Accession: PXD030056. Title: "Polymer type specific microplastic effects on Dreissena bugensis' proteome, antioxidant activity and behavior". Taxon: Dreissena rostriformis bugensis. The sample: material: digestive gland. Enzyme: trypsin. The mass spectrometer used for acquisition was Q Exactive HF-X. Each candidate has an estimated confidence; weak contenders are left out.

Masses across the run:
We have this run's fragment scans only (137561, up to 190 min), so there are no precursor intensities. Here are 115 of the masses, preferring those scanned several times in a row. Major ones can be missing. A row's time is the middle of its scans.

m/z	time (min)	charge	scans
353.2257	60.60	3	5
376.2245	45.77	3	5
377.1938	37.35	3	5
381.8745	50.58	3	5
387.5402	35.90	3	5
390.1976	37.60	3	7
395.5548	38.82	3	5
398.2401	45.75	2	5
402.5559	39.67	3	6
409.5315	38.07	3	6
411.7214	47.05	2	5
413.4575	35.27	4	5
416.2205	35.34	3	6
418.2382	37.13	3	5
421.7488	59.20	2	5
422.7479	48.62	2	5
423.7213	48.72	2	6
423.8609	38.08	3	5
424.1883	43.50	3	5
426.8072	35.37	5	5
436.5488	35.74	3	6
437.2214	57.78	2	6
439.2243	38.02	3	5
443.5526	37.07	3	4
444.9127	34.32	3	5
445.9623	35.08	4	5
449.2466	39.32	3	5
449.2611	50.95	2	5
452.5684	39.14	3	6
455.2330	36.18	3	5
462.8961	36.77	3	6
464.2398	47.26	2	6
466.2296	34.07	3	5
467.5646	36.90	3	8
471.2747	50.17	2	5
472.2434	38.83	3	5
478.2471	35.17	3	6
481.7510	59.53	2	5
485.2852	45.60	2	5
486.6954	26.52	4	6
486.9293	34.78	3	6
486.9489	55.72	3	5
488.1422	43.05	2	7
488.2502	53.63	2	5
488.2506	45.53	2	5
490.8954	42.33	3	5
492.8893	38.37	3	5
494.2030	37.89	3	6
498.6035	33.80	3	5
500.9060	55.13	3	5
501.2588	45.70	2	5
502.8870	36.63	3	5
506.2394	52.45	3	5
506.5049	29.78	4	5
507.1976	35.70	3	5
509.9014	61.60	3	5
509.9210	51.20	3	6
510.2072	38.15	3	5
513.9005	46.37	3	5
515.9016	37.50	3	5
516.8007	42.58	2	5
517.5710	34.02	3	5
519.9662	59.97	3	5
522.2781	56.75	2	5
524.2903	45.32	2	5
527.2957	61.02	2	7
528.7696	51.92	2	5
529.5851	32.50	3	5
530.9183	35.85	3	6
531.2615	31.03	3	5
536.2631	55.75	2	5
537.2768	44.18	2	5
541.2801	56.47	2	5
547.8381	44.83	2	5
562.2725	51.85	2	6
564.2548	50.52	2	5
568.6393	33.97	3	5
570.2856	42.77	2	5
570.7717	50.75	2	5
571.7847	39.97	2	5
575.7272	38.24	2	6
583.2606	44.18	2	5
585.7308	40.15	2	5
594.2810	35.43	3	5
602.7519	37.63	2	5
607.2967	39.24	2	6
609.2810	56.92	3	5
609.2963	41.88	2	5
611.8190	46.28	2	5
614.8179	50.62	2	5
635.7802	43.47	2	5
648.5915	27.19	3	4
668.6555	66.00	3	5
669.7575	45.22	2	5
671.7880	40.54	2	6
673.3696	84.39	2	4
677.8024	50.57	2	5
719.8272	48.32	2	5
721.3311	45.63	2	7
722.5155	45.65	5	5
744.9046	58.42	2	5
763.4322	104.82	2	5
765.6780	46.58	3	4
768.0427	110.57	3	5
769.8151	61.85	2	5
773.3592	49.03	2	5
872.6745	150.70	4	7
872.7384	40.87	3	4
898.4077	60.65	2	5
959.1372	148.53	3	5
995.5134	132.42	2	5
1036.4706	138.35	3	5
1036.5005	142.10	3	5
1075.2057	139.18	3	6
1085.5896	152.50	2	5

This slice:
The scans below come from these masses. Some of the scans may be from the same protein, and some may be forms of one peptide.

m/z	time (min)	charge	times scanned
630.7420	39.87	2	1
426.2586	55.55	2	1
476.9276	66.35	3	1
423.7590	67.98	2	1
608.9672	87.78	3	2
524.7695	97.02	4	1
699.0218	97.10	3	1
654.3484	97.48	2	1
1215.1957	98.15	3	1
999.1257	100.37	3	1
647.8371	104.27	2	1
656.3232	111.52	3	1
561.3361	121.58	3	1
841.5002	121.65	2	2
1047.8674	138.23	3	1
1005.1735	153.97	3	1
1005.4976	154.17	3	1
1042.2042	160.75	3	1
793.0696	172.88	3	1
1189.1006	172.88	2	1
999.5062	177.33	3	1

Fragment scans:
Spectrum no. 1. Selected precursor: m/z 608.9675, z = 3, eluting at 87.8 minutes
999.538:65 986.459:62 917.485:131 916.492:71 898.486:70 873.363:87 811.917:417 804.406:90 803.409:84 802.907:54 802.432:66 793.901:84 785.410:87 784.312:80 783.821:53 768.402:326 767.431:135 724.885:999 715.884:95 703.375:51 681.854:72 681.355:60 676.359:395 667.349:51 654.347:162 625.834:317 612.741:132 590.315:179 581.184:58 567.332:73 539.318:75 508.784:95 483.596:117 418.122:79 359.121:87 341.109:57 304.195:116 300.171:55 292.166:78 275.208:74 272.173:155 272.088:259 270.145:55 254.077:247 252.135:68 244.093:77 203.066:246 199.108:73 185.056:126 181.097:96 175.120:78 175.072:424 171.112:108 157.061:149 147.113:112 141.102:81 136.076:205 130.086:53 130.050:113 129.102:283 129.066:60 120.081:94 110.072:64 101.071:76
Match: DSSSPTAYTLSWTRPR (confidence 99%)
From: Uncharacterized protein (DPMN_129166, A0A9D4H0Q6, Dreissena polymorpha)
Marked peaks:
mz,ion
724.885,y12²⁺
175.072,a2
811.917,y14²⁺
676.359,y11²⁺
768.402,y13²⁺
625.834,y10²⁺
272.088,b3-H2O
203.066,b2
136.076,imm. Y
590.315,y9²⁺
272.173,y2
185.056,b2-H2O
171.112,internal PT-CO
181.097,internal PT-H2O
508.784,y8²⁺
715.884,y12-H2O²⁺
359.121,b4-H2O
785.410,y6-NH3
803.409,y14-NH3²⁺
175.120,y1
199.108,internal PT
898.486,y7-NH3
252.135,internal PTA-H2O
802.432,y6
999.538,y8-NH3
270.145,internal PTA
802.907,y14-H2O²⁺
667.349,y11-H2O²⁺

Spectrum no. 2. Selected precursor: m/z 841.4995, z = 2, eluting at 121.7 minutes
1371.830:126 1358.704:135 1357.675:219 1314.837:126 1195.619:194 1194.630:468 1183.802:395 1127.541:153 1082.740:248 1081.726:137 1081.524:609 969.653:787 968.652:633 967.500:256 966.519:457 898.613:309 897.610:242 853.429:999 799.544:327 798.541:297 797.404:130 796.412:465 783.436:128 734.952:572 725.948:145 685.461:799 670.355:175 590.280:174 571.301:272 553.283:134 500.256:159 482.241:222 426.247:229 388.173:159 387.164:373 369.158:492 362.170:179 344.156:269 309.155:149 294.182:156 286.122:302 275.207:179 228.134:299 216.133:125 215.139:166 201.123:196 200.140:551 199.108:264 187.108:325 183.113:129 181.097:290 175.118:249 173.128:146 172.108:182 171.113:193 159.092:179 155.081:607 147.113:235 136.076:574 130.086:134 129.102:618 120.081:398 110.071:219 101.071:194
Match: DVPGMTIAVIPTLVKK (confidence 99%)
From: Uncharacterized protein (DPMN_014660, A0A9D4NA31, Dreissena polymorpha)
Marked peaks:
mz,ion
685.461,y6
968.652,y9
129.102,y1-H2O
187.108,a2
798.541,y7
897.610,y8
147.113,y1
1195.619,b12
275.207,y2
725.948,y14-NH3²⁺
1081.726,y10
130.086,y1-NH3

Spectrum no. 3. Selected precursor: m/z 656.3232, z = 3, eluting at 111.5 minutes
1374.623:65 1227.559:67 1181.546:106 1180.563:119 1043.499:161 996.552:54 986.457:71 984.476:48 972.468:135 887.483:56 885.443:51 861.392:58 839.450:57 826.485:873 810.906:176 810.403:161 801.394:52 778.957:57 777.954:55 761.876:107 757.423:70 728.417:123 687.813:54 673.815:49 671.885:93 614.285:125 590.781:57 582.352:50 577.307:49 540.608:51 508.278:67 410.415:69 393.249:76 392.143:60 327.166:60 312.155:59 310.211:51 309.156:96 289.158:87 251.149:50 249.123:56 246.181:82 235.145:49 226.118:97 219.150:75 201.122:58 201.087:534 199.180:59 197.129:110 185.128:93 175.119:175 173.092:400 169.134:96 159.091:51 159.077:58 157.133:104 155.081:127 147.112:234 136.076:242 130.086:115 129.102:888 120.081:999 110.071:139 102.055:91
Match: AEFPGATLHASTFEDFVK (confidence 99%)
From: Uncharacterized protein (DPMN_014660, A0A9D4NA31, Dreissena polymorpha)
Marked peaks:
mz,ion
120.081,imm. F
129.102,y1-H2O
201.087,b2
173.092,a2
147.112,y1
810.906,y15²⁺ 13C
1043.499,y9
810.403,y15²⁺
110.071,imm. H
972.468,y8
155.081,internal PG
1180.563,y10
130.086,y1-NH3
197.129,y3²⁺
761.876,y14²⁺
226.118,internal PGA
102.055,imm. E
246.181,y2
393.249,y3
508.278,y4
327.166,internal PGAT
392.143,internal FED
159.077,internal AS
861.392,b16²⁺
590.781,y10²⁺
249.123,internal TF
801.394,y15-H2O²⁺
885.443,y7
540.608,y15³⁺
251.149,internal LH
577.307,internal PGATLH

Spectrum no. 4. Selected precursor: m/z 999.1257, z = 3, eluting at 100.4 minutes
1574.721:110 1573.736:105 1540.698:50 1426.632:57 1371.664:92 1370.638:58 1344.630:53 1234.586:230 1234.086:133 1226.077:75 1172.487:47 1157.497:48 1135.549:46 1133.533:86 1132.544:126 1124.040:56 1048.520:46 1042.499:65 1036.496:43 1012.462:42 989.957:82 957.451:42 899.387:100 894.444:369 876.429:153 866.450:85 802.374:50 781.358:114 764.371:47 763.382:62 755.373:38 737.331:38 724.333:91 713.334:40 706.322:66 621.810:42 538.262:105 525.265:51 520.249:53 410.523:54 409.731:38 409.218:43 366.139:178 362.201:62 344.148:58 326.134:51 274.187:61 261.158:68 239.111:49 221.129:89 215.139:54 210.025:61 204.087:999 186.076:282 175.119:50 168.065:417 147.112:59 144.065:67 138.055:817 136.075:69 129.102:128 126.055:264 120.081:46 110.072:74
Match: LGEHTWGLPGVYDTVN[Glycan:HexNAc2Hex2]YTNK isolated at M+1 (confidence 90%)
From: Uncharacterized protein (DPMN_014660, A0A9D4NA31, Dreissena polymorpha)
Marked peaks:
mz,ion
204.087,ox HexNAc
138.055,ox HexNAc fragment
168.065,ox HexNAc-2H2O
894.444,b8
186.076,ox HexNAc-H2O
1234.586,Y1²⁺ 13C
366.139,ox HexHexNAc
876.429,b8-H2O
1234.086,Y1²⁺
129.102,y1-H2O
1132.544,Y0²⁺
781.358,b7
538.262,b5
724.333,b6
866.450,a8
110.072,imm. H
136.075,imm. Y
261.158,y2
144.065,ox HexNAc fragment
706.322,b6-H2O
362.201,y3
147.112,y1
1370.638,y12
520.249,b5-H2O
525.265,y4
239.111,internal HT
1048.520,b10
713.334,b13²⁺
755.373,Y0³⁺

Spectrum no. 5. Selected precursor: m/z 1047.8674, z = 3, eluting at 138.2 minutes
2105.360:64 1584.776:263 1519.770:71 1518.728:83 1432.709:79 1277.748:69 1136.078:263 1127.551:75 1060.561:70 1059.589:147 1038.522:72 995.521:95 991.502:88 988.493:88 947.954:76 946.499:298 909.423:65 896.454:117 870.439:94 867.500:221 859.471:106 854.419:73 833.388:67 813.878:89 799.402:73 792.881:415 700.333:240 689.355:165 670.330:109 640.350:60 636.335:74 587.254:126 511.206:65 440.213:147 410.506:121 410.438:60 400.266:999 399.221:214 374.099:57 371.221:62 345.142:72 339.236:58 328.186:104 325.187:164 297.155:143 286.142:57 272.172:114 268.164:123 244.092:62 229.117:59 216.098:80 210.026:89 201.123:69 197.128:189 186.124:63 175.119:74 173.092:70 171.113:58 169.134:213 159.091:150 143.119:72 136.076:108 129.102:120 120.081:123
Match: VAPVQDM[Oxidation]LPVVTNEIGDTWISGISSDPRK isolated at M+1 (confidence 90%)
From: Uncharacterized protein (DPMN_014660, A0A9D4NA31, Dreissena polymorpha)
Marked peaks:
mz,ion
400.266,y3
946.499,y9
1136.078,y21²⁺
700.333,internal PVQDM[Oxidation]L
689.355,y6
325.187,internal PVQ
159.091,imm. W
440.213,internal PVQD
1059.589,y10
268.164,b3
129.102,y1-H2O
859.471,y8
870.439,b8
988.493,y18²⁺
1518.728,y14
1127.551,y21-NH3²⁺
345.142,internal TNE
143.119,a2
171.113,b2

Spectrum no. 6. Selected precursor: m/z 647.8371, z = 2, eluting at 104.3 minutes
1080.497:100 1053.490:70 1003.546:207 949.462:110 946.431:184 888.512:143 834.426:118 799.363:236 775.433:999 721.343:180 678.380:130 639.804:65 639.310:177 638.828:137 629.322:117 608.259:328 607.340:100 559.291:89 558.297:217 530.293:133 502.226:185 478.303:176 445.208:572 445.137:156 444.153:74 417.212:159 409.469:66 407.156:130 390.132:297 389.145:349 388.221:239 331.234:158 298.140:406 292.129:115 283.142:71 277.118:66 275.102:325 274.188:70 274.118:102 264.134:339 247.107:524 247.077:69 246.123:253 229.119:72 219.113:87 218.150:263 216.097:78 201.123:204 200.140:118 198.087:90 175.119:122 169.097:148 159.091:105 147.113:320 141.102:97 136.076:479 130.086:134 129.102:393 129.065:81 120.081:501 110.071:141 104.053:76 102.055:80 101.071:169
Match: QYDLPAEFIAK (confidence 99%)
From: E3 UFM1-protein ligase 1-like N-terminal domain-containing protein (DPMN_043976, A0A9D4D3A8, Dreissena polymorpha)
Marked peaks:
mz,ion
775.433,y7
445.208,internal PAEF
120.081,imm. F
136.076,imm. Y
298.140,internal PAE
129.102,y1-H2O
389.145,b3-H2O
264.134,a2
275.102,b2-NH3
147.113,y1
390.132,b3-NH3
218.150,y2
388.221,y7²⁺
799.363,b7-H2O
1003.546,y9
201.123,y2-NH3
502.226,b4-H2O
946.431,b8-H2O
478.303,y4
101.071,a1
331.234,y3
169.097,internal PA
888.512,y8
638.828,precursor-H2O²⁺
130.086,y1-NH3
678.380,y6
407.156,b3
200.140,y2-H2O
292.129,b2
274.118,b2-H2O
607.340,y5
141.102,internal PA-CO
102.055,imm. E
229.119,internal DL
277.118,internal EF

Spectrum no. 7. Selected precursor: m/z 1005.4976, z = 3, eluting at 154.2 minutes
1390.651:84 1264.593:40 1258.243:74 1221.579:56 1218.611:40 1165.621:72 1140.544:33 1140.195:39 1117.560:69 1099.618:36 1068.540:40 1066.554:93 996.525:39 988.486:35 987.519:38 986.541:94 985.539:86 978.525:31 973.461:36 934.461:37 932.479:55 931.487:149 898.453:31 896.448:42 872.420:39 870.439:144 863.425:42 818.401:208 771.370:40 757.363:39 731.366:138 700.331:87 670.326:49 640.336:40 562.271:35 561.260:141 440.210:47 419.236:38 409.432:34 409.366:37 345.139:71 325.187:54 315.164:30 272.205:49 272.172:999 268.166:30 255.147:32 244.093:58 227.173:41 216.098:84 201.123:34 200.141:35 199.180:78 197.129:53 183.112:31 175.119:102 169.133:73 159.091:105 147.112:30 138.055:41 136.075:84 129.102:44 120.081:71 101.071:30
Match: VAPVQDM[Oxidation]LPVVTN[Deamidated]EIGDTWISGISSDPR isolated at M+1 (confidence 80%); alternatively VAPVQDM[Oxidation]LPVVTNEIGDTWISGISSDPR isolated at M+2 (confidence 5%)
From: Uncharacterized protein (DPMN_014660, A0A9D4NA31, Dreissena polymorpha)
Marked peaks (best match):
mz,ion
272.172,y2
818.401,y8
931.487,y9
870.439,b8
561.260,y5
731.366,y7
159.091,imm. W
175.119,y1
1066.554,b10
700.331,internal PVQDM[Oxidation]L
216.098,internal QD-CO
1390.651,y13
169.133,internal PV-CO
1165.621,b11
1117.560,y10
244.093,internal QD
325.187,internal PVQ
197.129,internal PV
440.210,internal PVQD
1218.611,y11
757.363,b7
201.123,internal VT
255.147,y2-NH3
183.112,internal VT-H2O
101.071,imm. Q
268.166,b3

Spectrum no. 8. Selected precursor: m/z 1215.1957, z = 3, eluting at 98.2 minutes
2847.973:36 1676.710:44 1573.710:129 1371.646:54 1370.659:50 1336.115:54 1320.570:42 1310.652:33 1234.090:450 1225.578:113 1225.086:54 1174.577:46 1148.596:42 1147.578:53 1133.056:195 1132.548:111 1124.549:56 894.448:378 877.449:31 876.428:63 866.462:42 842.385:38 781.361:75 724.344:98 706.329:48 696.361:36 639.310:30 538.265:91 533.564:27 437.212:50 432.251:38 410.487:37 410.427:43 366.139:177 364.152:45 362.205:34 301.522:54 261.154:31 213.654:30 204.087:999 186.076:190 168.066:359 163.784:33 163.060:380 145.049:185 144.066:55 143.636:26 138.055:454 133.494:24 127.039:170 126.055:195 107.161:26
Match: LGEHTWGLPGVYDTVN[Glycan:HexNAc2Hex6]YTNK isolated at M+1 (confidence 90%)
From: Uncharacterized protein (DPMN_014660, A0A9D4NA31, Dreissena polymorpha)
Marked peaks:
mz,ion
204.087,ox HexNAc
138.055,ox HexNAc fragment
1234.090,Y1²⁺
894.448,b8
168.066,ox HexNAc-2H2O
1133.056,Y0²⁺ 13C
186.076,ox HexNAc-H2O
366.139,ox HexHexNAc
1132.548,Y0²⁺
724.344,b6
538.265,b5
781.361,b7
876.428,b8-H2O
144.066,ox HexNAc fragment
1147.578,b11
1370.659,y12
437.212,b4
706.329,b6-H2O
362.205,y3
1310.652,b12
261.154,y2
639.310,y5

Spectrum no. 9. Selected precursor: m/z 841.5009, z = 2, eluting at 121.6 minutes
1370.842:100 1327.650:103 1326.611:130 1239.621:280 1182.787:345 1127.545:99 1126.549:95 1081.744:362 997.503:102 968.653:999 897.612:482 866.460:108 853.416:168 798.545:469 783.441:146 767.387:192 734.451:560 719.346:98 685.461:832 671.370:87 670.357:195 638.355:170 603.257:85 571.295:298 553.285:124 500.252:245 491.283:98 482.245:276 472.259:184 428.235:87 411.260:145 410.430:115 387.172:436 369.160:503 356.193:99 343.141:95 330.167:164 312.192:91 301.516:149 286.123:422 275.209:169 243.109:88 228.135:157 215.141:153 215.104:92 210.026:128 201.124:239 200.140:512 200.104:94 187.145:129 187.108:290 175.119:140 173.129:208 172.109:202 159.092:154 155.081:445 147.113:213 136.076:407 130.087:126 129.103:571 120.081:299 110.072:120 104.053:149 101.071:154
Same precursor as scan 2 and at about the same time. Recurring here: scan 2's y1, y2, y6, y7, y8, y9 and y10.
Match: DVPGMTIAVIPTLVKK (confidence 99%)
From: Uncharacterized protein (DPMN_014660, A0A9D4NA31, Dreissena polymorpha)
Marked peaks:
mz,ion
968.653,y9
685.461,y6
129.103,y1-H2O
734.451,y14²⁺
897.612,y8
798.545,y7
387.172,internal PGMT
286.123,internal PGM
1081.744,y10
1182.787,y11
571.295,internal PGMTIA
187.108,a2
500.252,internal PGMTI
147.113,y1
275.209,y2
104.053,imm. M
411.260,internal VIPT
130.087,y1-NH3
1370.842,y13
215.104,b2
312.192,internal IPT

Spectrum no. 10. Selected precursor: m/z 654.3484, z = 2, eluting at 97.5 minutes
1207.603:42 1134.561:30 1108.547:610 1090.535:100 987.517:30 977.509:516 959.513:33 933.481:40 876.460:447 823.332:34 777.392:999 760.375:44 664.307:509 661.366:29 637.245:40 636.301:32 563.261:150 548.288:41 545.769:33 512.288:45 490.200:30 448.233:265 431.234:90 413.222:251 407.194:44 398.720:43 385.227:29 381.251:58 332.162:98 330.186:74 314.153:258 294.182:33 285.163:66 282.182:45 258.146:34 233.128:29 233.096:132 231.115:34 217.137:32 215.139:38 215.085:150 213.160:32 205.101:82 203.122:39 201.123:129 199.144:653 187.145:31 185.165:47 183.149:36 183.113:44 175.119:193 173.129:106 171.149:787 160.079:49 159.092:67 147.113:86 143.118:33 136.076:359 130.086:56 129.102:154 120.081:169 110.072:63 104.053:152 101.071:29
Match: VVMTVLTDC[Carbamidomethyl]IR isolated at M+1 (confidence 99%)
From: Uncharacterized protein (DPMN_014660, A0A9D4NA31, Dreissena polymorpha)
Marked peaks:
mz,ion
777.392,y6
171.149,a2
199.144,b2
1108.547,y9
977.509,y8
664.307,y5
876.460,y7
448.233,y3
314.153,internal VMT-H2O
413.222,b4-H2O
175.119,y1
104.053,imm. M
215.085,internal MT-H2O
563.261,y4
233.096,internal MT
201.123,internal TV
173.129,internal TV-CO
1090.535,y9-H2O
332.162,internal VMT
431.234,b4
205.101,internal MT-CO
330.186,b3
185.165,internal VL-CO
512.288,b5-H2O
183.113,internal TV-H2O
203.122,internal VM-CO
215.139,internal LT
231.115,internal VM
545.769,y9-H2O²⁺
213.160,internal VL
187.145,internal LT-CO
490.200,internal LTDC[Carbamidomethyl]

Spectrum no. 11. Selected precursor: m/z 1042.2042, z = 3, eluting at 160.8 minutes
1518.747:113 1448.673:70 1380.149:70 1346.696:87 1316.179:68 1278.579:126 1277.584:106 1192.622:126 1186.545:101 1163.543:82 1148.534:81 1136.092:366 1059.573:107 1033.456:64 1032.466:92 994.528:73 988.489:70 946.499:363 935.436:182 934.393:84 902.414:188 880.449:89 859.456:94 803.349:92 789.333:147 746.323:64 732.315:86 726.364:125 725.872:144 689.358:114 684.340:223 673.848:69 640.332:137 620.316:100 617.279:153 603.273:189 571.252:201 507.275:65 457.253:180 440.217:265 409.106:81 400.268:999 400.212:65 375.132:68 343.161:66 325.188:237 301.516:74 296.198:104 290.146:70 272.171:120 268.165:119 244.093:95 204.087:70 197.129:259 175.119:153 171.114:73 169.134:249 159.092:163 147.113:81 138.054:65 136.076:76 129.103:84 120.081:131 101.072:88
Match: VAPVQDMLPVVTNEIGDTWISGISSDPRK (confidence 90%)
From: Uncharacterized protein (DPMN_014660, A0A9D4NA31, Dreissena polymorpha)
Marked peaks:
mz,ion
400.268,y3
1136.092,y21²⁺
946.499,y9
440.217,internal PVQD
325.188,internal PVQ
684.340,internal PVQDML
571.252,internal PVQDM
159.092,imm. W
640.332,internal PVVTNE
1192.622,y22²⁺
268.165,b3
689.358,y6
1518.747,y14
1059.573,y10
296.198,internal PVV
859.456,y8
101.072,imm. Q
1346.696,y12
129.103,y1-H2O
147.113,y1
171.114,b2
988.489,y18²⁺
673.848,y12²⁺
375.132,internal QDM
343.161,internal VQD

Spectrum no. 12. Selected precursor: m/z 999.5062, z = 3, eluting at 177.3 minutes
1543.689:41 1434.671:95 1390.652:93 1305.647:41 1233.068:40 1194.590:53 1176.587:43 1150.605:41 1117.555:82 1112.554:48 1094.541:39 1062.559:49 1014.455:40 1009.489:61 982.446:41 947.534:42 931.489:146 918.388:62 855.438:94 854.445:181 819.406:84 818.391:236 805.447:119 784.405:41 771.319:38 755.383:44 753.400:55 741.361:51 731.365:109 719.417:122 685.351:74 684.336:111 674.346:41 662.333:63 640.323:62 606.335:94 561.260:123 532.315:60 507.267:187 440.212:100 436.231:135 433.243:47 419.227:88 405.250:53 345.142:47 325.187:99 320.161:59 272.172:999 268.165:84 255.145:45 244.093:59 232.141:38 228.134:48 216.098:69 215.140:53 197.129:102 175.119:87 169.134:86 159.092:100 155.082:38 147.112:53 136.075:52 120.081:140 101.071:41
Against scan 11, this peptide measures about 128.09 Da lighter. The peaks in common include that scan's b3. Shifted by that mass: scan 11's y3 to 272.172 (y2 here), y6 to 561.260 (y5 here), y8 to 731.365 (y7 here), y9 to 818.391 (y8 here), y10 to 931.489 (y9 here).
Match: VAPVQDMLPVVTNEIGDTWISGISSDPR (confidence 90%)
From: Uncharacterized protein (DPMN_014660, A0A9D4NA31, Dreissena polymorpha)
Marked peaks:
mz,ion
272.172,y2
818.391,y8
854.445,b8
931.489,y9
561.260,y5
684.336,internal PVQDML
731.365,y7
197.129,internal PV
159.092,imm. W
440.212,internal PVQD
325.187,internal PVQ
1390.652,y13
175.119,y1
169.134,internal PV-CO
268.165,b3
1117.555,y10
216.098,internal TN
244.093,internal QD
741.361,b7
228.134,internal VQ
345.142,internal TNE
255.145,y2-NH3
674.346,y6
101.071,imm. Q

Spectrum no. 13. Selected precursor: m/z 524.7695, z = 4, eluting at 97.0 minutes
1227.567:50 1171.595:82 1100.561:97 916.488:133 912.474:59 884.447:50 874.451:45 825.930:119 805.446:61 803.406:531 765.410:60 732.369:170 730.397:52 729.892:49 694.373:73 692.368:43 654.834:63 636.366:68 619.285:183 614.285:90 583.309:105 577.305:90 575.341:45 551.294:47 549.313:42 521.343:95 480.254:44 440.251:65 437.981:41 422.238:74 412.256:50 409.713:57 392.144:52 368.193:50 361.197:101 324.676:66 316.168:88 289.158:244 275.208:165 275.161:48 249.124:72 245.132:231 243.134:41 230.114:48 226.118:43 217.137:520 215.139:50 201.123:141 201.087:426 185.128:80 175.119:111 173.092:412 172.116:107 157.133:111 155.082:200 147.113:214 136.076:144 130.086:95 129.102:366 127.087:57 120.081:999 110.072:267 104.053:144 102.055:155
Match: AEFPGATLHASTFEDFVKK isolated at M+1 (confidence 99%)
From: Uncharacterized protein (DPMN_014660, A0A9D4NA31, Dreissena polymorpha)
Marked peaks:
mz,ion
120.081,imm. F
201.087,b2
173.092,a2
129.102,y1-H2O
110.072,imm. H
147.113,y1
275.208,y2
102.055,imm. E
825.930,y15²⁺
583.309,y16³⁺
1100.561,y9
130.086,y1-NH3
521.343,y4
577.305,y10-H2O²⁺
1171.595,y10
636.366,y5
440.251,internal PGATL
654.834,y11²⁺
765.410,y6
912.474,y7
392.144,internal FED
230.114,internal GAT
874.451,y16²⁺
226.118,internal PGA

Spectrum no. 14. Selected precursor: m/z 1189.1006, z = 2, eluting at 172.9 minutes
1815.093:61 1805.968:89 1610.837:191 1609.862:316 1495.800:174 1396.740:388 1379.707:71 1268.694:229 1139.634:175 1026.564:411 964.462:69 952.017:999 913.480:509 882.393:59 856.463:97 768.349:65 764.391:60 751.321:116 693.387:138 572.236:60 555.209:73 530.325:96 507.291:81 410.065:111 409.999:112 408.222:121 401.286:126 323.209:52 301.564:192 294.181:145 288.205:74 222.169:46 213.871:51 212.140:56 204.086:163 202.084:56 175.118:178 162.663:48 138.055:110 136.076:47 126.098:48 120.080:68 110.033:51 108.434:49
Match: TDNSGPPVNVQEILGYYEILR (confidence 99%)
From: Uncharacterized protein (DPMN_014660, A0A9D4NA31, Dreissena polymorpha)
Marked peaks:
mz,ion
952.017,y16²⁺
913.480,y7
1026.564,y8
1396.740,y11
1609.862,y13
1268.694,y10
175.118,y1
1139.634,y9
1495.800,y12
294.181,internal PPV
693.387,y5
401.286,y3
408.222,internal PPVN
751.321,b8-NH3
856.463,y6
530.325,y4
1805.968,y15
507.291,internal PPVNV
288.205,y2
555.209,b6-NH3
1379.707,y11-NH3
768.349,b8
572.236,b6
882.393,b9
136.076,imm. Y

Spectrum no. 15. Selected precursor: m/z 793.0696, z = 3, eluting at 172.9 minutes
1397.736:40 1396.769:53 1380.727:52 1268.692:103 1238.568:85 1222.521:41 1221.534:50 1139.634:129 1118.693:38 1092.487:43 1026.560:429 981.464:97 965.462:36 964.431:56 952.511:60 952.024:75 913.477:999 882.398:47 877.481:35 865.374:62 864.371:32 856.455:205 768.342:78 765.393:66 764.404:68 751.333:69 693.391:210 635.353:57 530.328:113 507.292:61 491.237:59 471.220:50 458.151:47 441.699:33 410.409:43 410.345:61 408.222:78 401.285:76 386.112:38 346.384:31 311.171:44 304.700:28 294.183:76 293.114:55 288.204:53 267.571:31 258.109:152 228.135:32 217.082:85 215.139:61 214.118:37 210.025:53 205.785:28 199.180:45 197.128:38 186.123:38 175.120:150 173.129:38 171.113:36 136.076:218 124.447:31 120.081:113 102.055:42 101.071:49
The same neutral mass as scan 14, at another charge and at about the same time. The peaks in common include that scan's y5, y6, y7, y8, y9, y10, y11 and y16²⁺.
Match: TDNSGPPVNVQEILGYYEILR (confidence 99%)
From: Uncharacterized protein (DPMN_014660, A0A9D4NA31, Dreissena polymorpha)
Marked peaks:
mz,ion
913.477,y7
1026.560,y8
136.076,imm. Y
693.391,y5
856.455,y6
258.109,internal QE
175.120,y1
1139.634,y9
530.328,y4
1268.692,y10
981.464,b10
1238.568,b12
217.082,b2
408.222,internal PPVN
768.342,b8
401.285,y3
294.183,internal PPV
952.024,y16²⁺
751.333,b8-NH3
865.374,b9-NH3
507.292,internal PPVNV
635.353,internal PPVNVQ
964.431,b10-NH3
293.114,internal YE
1396.769,y11
288.204,y2
1221.534,b12-NH3
471.220,internal NVQE
101.071,imm. Q
458.151,b5-NH3
882.398,b9
311.171,internal PVN
1092.487,b11-NH3
102.055,imm. E
186.123,internal VN-CO
197.128,internal PV
214.118,internal VN
171.113,internal LG
864.371,b9-H2O
228.135,internal VQ

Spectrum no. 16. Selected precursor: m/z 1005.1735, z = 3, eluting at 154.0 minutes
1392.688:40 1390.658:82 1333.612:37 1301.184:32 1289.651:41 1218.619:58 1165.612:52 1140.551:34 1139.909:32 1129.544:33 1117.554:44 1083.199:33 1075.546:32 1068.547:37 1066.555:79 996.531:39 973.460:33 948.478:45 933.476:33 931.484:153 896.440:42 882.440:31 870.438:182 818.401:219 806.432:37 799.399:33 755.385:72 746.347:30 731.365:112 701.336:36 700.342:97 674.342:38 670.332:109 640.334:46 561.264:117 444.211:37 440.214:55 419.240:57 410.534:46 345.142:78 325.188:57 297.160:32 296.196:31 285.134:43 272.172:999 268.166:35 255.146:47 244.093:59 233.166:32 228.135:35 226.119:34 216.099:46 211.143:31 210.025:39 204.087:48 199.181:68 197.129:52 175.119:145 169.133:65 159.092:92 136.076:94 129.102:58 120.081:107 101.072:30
Match: VAPVQDM[Oxidation]LPVVTNEIGDTWISGISSDPR isolated at M+1 (confidence 98%)
From: Uncharacterized protein (DPMN_014660, A0A9D4NA31, Dreissena polymorpha)
Marked peaks:
mz,ion
272.172,y2
818.401,y8
870.438,b8
931.484,y9
175.119,y1
561.264,y5
731.365,y7
159.092,imm. W
1390.658,y13
1066.555,b10
345.142,internal TNE
169.133,internal PV-CO
244.093,internal QD
1218.619,y11
325.188,internal PVQ
440.214,internal PVQD
197.129,internal PV
1165.612,b11
255.146,y2-NH3
640.334,internal PVVTNE
216.099,internal TN
1117.554,y10
674.342,y6
444.211,internal VTNE
1333.612,y12
268.166,b3
228.135,internal VQ
296.196,internal PVV
211.143,internal LP
101.072,imm. Q

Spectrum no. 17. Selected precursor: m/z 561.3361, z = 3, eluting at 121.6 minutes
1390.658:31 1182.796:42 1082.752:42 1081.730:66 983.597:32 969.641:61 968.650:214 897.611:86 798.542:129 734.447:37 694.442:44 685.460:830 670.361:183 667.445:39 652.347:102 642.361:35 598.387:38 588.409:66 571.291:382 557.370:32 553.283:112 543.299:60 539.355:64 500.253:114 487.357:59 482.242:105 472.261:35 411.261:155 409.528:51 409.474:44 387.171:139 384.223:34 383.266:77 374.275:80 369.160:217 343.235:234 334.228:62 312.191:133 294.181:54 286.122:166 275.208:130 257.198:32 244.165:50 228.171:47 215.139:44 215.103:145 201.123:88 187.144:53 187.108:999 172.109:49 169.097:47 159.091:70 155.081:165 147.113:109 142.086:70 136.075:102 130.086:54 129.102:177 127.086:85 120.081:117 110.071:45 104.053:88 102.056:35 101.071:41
The same neutral mass as scan 9, at another charge and at about the same time. Shared peaks include that scan's y2, y6, y7, y8, y9, y10, y11 and y14²⁺.
Match: DVPGMTIAVIPTLVKK (confidence 99%)
From: Uncharacterized protein (DPMN_014660, A0A9D4NA31, Dreissena polymorpha)
Marked peaks:
mz,ion
187.108,a2
685.460,y6
571.291,internal PGMTIA
343.235,y6²⁺
968.650,y9
129.102,y1-H2O
286.122,internal PGM
155.081,internal PG
411.261,internal VIPT
215.103,b2
387.171,internal PGMT
312.191,internal IPT
275.208,y2
798.542,y7
500.253,internal PGMTI
147.113,y1
104.053,imm. M
897.611,y8
127.086,internal PG-CO
374.275,y3
588.409,y5
1081.730,y10
539.355,internal PTLVK
334.228,y6-H2O²⁺
487.357,y4
130.086,y1-NH3
294.181,internal IPT-H2O
187.144,internal TI-CO
228.171,internal VK
215.139,internal TI
1182.796,y11
667.445,y6-H2O
734.447,y14²⁺
257.198,y2-H2O

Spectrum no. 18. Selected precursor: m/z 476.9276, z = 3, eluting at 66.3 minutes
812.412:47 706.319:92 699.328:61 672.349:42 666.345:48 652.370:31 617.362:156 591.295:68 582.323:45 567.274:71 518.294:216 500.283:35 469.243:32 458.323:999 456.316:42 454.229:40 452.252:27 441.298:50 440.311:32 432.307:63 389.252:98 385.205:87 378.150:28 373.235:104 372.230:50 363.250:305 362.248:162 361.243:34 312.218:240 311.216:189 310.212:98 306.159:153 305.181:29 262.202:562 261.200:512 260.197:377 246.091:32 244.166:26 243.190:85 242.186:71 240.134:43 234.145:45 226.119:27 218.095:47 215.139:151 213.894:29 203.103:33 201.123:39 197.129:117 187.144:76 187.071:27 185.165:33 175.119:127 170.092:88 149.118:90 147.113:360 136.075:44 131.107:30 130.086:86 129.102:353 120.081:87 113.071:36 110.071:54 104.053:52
Match: TEKPADGLVETLR (confidence 90%)
From: PID domain-containing protein (DPMN_030534, A0A9D4M107, Dreissena polymorpha)
Marked peaks:
mz,ion
518.294,y4
617.362,y5
175.119,y1
389.252,y3
699.328,b7
812.412,b8
500.283,y4-H2O
203.103,a2

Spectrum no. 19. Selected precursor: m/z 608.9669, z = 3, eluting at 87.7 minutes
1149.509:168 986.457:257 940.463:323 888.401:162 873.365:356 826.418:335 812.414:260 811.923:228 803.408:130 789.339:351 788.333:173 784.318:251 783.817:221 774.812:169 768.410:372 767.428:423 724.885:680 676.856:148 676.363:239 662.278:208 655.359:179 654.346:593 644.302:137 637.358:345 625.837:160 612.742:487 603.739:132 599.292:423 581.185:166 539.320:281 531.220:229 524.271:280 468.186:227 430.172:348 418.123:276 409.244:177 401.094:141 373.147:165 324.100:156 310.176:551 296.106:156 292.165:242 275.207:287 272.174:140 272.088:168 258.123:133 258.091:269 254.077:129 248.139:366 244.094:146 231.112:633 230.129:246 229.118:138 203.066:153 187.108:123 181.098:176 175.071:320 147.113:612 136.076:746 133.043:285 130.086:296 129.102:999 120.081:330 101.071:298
The same precursor as scan 1 and at about the same time. Recurring here: scan 1's b2, y2, y10²⁺, y11²⁺, y12²⁺, y13²⁺ and y14²⁺.
Match: DSSSPTAYTLSWTRPR (confidence 90%)
From: Uncharacterized protein (DPMN_129166, A0A9D4H0Q6, Dreissena polymorpha)
Marked peaks:
mz,ion
136.076,imm. Y
724.885,y12²⁺
768.410,y13²⁺
175.071,a2
676.363,y11²⁺
811.923,y14²⁺
272.088,b3-H2O
625.837,y10²⁺
203.066,b2
272.174,y2
803.408,y14-NH3²⁺

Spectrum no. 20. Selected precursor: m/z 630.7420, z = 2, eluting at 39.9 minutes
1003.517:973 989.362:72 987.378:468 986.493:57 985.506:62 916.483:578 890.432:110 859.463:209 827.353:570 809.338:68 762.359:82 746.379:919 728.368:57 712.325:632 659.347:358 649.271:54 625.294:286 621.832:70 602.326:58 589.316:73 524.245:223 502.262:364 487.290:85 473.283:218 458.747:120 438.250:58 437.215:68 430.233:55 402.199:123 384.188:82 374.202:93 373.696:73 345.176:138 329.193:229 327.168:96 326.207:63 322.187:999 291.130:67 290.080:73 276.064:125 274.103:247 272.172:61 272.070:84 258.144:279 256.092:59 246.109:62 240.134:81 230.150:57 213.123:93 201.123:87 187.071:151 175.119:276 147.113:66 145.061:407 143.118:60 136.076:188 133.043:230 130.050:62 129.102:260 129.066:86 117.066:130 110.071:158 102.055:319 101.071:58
Match: SGQ[Deamidated]C[Carbamidomethyl]DSTSDFR (confidence 98%)
From: Uncharacterized protein (DPMN_014660, A0A9D4NA31, Dreissena polymorpha)
Marked peaks:
mz,ion
322.187,y2
712.325,y6
827.353,y7
987.378,y8
145.061,b2
625.294,y5
175.119,y1
274.103,b3
133.043,imm. C(cam)
524.245,y4
117.066,a2
437.215,y3
809.338,y7-H2O
246.109,a3
256.092,b3-H2O

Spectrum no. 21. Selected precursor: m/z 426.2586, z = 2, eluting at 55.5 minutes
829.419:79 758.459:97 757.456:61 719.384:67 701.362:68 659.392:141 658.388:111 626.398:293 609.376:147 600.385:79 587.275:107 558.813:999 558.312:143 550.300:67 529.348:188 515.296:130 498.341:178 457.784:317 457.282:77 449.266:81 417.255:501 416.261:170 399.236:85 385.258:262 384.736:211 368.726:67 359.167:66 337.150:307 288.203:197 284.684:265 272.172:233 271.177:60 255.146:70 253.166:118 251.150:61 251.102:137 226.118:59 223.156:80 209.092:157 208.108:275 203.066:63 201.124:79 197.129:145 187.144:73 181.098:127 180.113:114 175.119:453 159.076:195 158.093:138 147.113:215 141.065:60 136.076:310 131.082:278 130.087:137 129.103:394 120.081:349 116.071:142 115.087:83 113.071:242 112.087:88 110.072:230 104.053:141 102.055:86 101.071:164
Match: unidentified

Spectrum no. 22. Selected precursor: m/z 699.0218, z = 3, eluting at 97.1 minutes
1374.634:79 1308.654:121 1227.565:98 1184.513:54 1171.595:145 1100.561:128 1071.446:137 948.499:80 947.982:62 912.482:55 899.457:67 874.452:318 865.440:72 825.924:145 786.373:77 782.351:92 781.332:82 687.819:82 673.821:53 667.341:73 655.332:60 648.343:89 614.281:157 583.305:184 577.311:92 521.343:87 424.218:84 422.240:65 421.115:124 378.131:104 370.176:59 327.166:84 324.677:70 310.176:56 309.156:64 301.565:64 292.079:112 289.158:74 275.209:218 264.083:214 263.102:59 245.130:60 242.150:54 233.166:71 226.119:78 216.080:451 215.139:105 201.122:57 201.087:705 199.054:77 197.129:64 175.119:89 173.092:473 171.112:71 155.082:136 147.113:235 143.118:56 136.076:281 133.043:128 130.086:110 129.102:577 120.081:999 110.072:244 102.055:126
Against scan 3, the neutral mass is about 128.10 Da heavier. The peaks in common include scan 3's b2 and y1. Moved by the same mass, divided by the ion's charge: that scan's y3 to 521.343 (y4 here), y8 to 1100.561 (y9 here), y9 to 1171.595 (y10 here), y10 to 1308.654 (y11 here), y14²⁺ to 825.924 (y15²⁺ here).
Match: AEFPGATLHASTFEDFVKK (confidence 99%)
From: Uncharacterized protein (DPMN_014660, A0A9D4NA31, Dreissena polymorpha)
Marked peaks:
mz,ion
120.081,imm. F
201.087,b2
129.102,y1-H2O
173.092,a2
874.452,y16²⁺
110.072,imm. H
147.113,y1
275.209,y2
583.305,y16³⁺
825.924,y15²⁺
1171.595,y10
155.082,internal PG
1100.561,y9
102.055,imm. E
1308.654,y11
130.086,y1-NH3
215.139,internal TL
577.311,internal PGATLH
521.343,y4
327.166,internal PGAT
226.119,internal PGA
865.440,y16-H2O²⁺
197.129,internal TL-H2O
947.982,y17²⁺
263.102,internal DF
310.176,y5-NH3²⁺
912.482,y7

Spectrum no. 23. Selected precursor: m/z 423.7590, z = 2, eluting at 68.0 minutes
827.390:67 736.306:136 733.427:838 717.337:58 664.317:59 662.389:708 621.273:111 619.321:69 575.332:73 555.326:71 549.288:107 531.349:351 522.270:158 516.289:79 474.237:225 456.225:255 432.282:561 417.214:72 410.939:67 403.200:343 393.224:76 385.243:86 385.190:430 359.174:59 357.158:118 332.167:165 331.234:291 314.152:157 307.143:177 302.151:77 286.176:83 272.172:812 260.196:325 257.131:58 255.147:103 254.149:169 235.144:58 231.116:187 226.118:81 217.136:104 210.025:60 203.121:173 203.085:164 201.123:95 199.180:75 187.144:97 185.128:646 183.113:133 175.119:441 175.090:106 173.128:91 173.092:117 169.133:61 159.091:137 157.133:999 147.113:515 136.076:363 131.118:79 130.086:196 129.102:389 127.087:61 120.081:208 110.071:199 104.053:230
Match: IAMVTAIK (confidence 98%)
From: Uncharacterized protein (DPMN_014660, A0A9D4NA31, Dreissena polymorpha)
Marked peaks:
mz,ion
157.133,a2
733.427,y7
662.389,y6
185.128,b2
432.282,y4
147.113,y1
129.102,y1-H2O
531.349,y5
403.200,internal AMVT
260.196,y2
331.234,y3
104.053,imm. M
130.086,y1-NH3
231.116,internal MV
203.121,internal MV-CO
203.085,internal AM
183.113,internal VT-H2O
173.092,internal TA
175.090,internal AM-CO
201.123,internal VT
173.128,internal VT-CO
385.243,internal VTAI
286.176,internal TAI
516.289,b5
302.151,internal AMV

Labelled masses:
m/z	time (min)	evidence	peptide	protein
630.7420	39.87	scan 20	SGQ[Deamidated]C[Carbamidomethyl]DSTSDFR	Uncharacterized protein (A0A9D4NA31)
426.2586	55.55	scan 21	unlabelled	-
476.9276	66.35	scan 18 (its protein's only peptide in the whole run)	TEKPADGLVETLR	PID domain-containing protein (A0A9D4M107) (rests on one peptide)
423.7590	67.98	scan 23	IAMVTAIK	Uncharacterized protein (A0A9D4NA31)
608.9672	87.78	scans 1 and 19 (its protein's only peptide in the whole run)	DSSSPTAYTLSWTRPR	Uncharacterized protein (A0A9D4H0Q6) (rests on one peptide)
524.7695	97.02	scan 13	AEFPGATLHASTFEDFVKK isolated at M+1	Uncharacterized protein (A0A9D4NA31)
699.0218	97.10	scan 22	AEFPGATLHASTFEDFVKK	Uncharacterized protein (A0A9D4NA31)
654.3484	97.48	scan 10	VVMTVLTDC[Carbamidomethyl]IR isolated at M+1	Uncharacterized protein (A0A9D4NA31)
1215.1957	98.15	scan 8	LGEHTWGLPGVYDTVN[Glycan:HexNAc2Hex6]YTNK isolated at M+1	Uncharacterized protein (A0A9D4NA31)
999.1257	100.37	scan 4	LGEHTWGLPGVYDTVN[Glycan:HexNAc2Hex2]YTNK isolated at M+1	Uncharacterized protein (A0A9D4NA31)
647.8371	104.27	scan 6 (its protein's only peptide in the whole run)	QYDLPAEFIAK	E3 UFM1-protein ligase 1-like N-terminal domain-containing protein (A0A9D4D3A8) (rests on one peptide)
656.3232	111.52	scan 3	AEFPGATLHASTFEDFVK	Uncharacterized protein (A0A9D4NA31)
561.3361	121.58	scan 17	DVPGMTIAVIPTLVKK	Uncharacterized protein (A0A9D4NA31)
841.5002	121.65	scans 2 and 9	DVPGMTIAVIPTLVKK	Uncharacterized protein (A0A9D4NA31)
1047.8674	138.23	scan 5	VAPVQDM[Oxidation]LPVVTNEIGDTWISGISSDPRK isolated at M+1	Uncharacterized protein (A0A9D4NA31)
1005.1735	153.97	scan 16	VAPVQDM[Oxidation]LPVVTNEIGDTWISGISSDPR isolated at M+1	Uncharacterized protein (A0A9D4NA31)
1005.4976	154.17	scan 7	VAPVQDM[Oxidation]LPVVTN[Deamidated]EIGDTWISGISSDPR isolated at M+1 (uncertain)	Uncharacterized protein (A0A9D4NA31)
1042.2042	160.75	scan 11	VAPVQDMLPVVTNEIGDTWISGISSDPRK	Uncharacterized protein (A0A9D4NA31)
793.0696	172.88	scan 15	TDNSGPPVNVQEILGYYEILR	Uncharacterized protein (A0A9D4NA31)
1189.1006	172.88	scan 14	TDNSGPPVNVQEILGYYEILR	Uncharacterized protein (A0A9D4NA31)
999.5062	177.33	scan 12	VAPVQDMLPVVTNEIGDTWISGISSDPR	Uncharacterized protein (A0A9D4NA31)

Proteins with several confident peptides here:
- Scans 2, 3, 4, 5, 7, 8, 9, 10, 11, 12, 13, 14, 15, 16, 17, 20, 22 and 23: 10 peptides of Uncharacterized protein (DPMN_014660, A0A9D4NA31, Dreissena polymorpha). These scans cover residues 132-139, 189-204, 280-348, 354-375 and 386-405 of its 776 residues.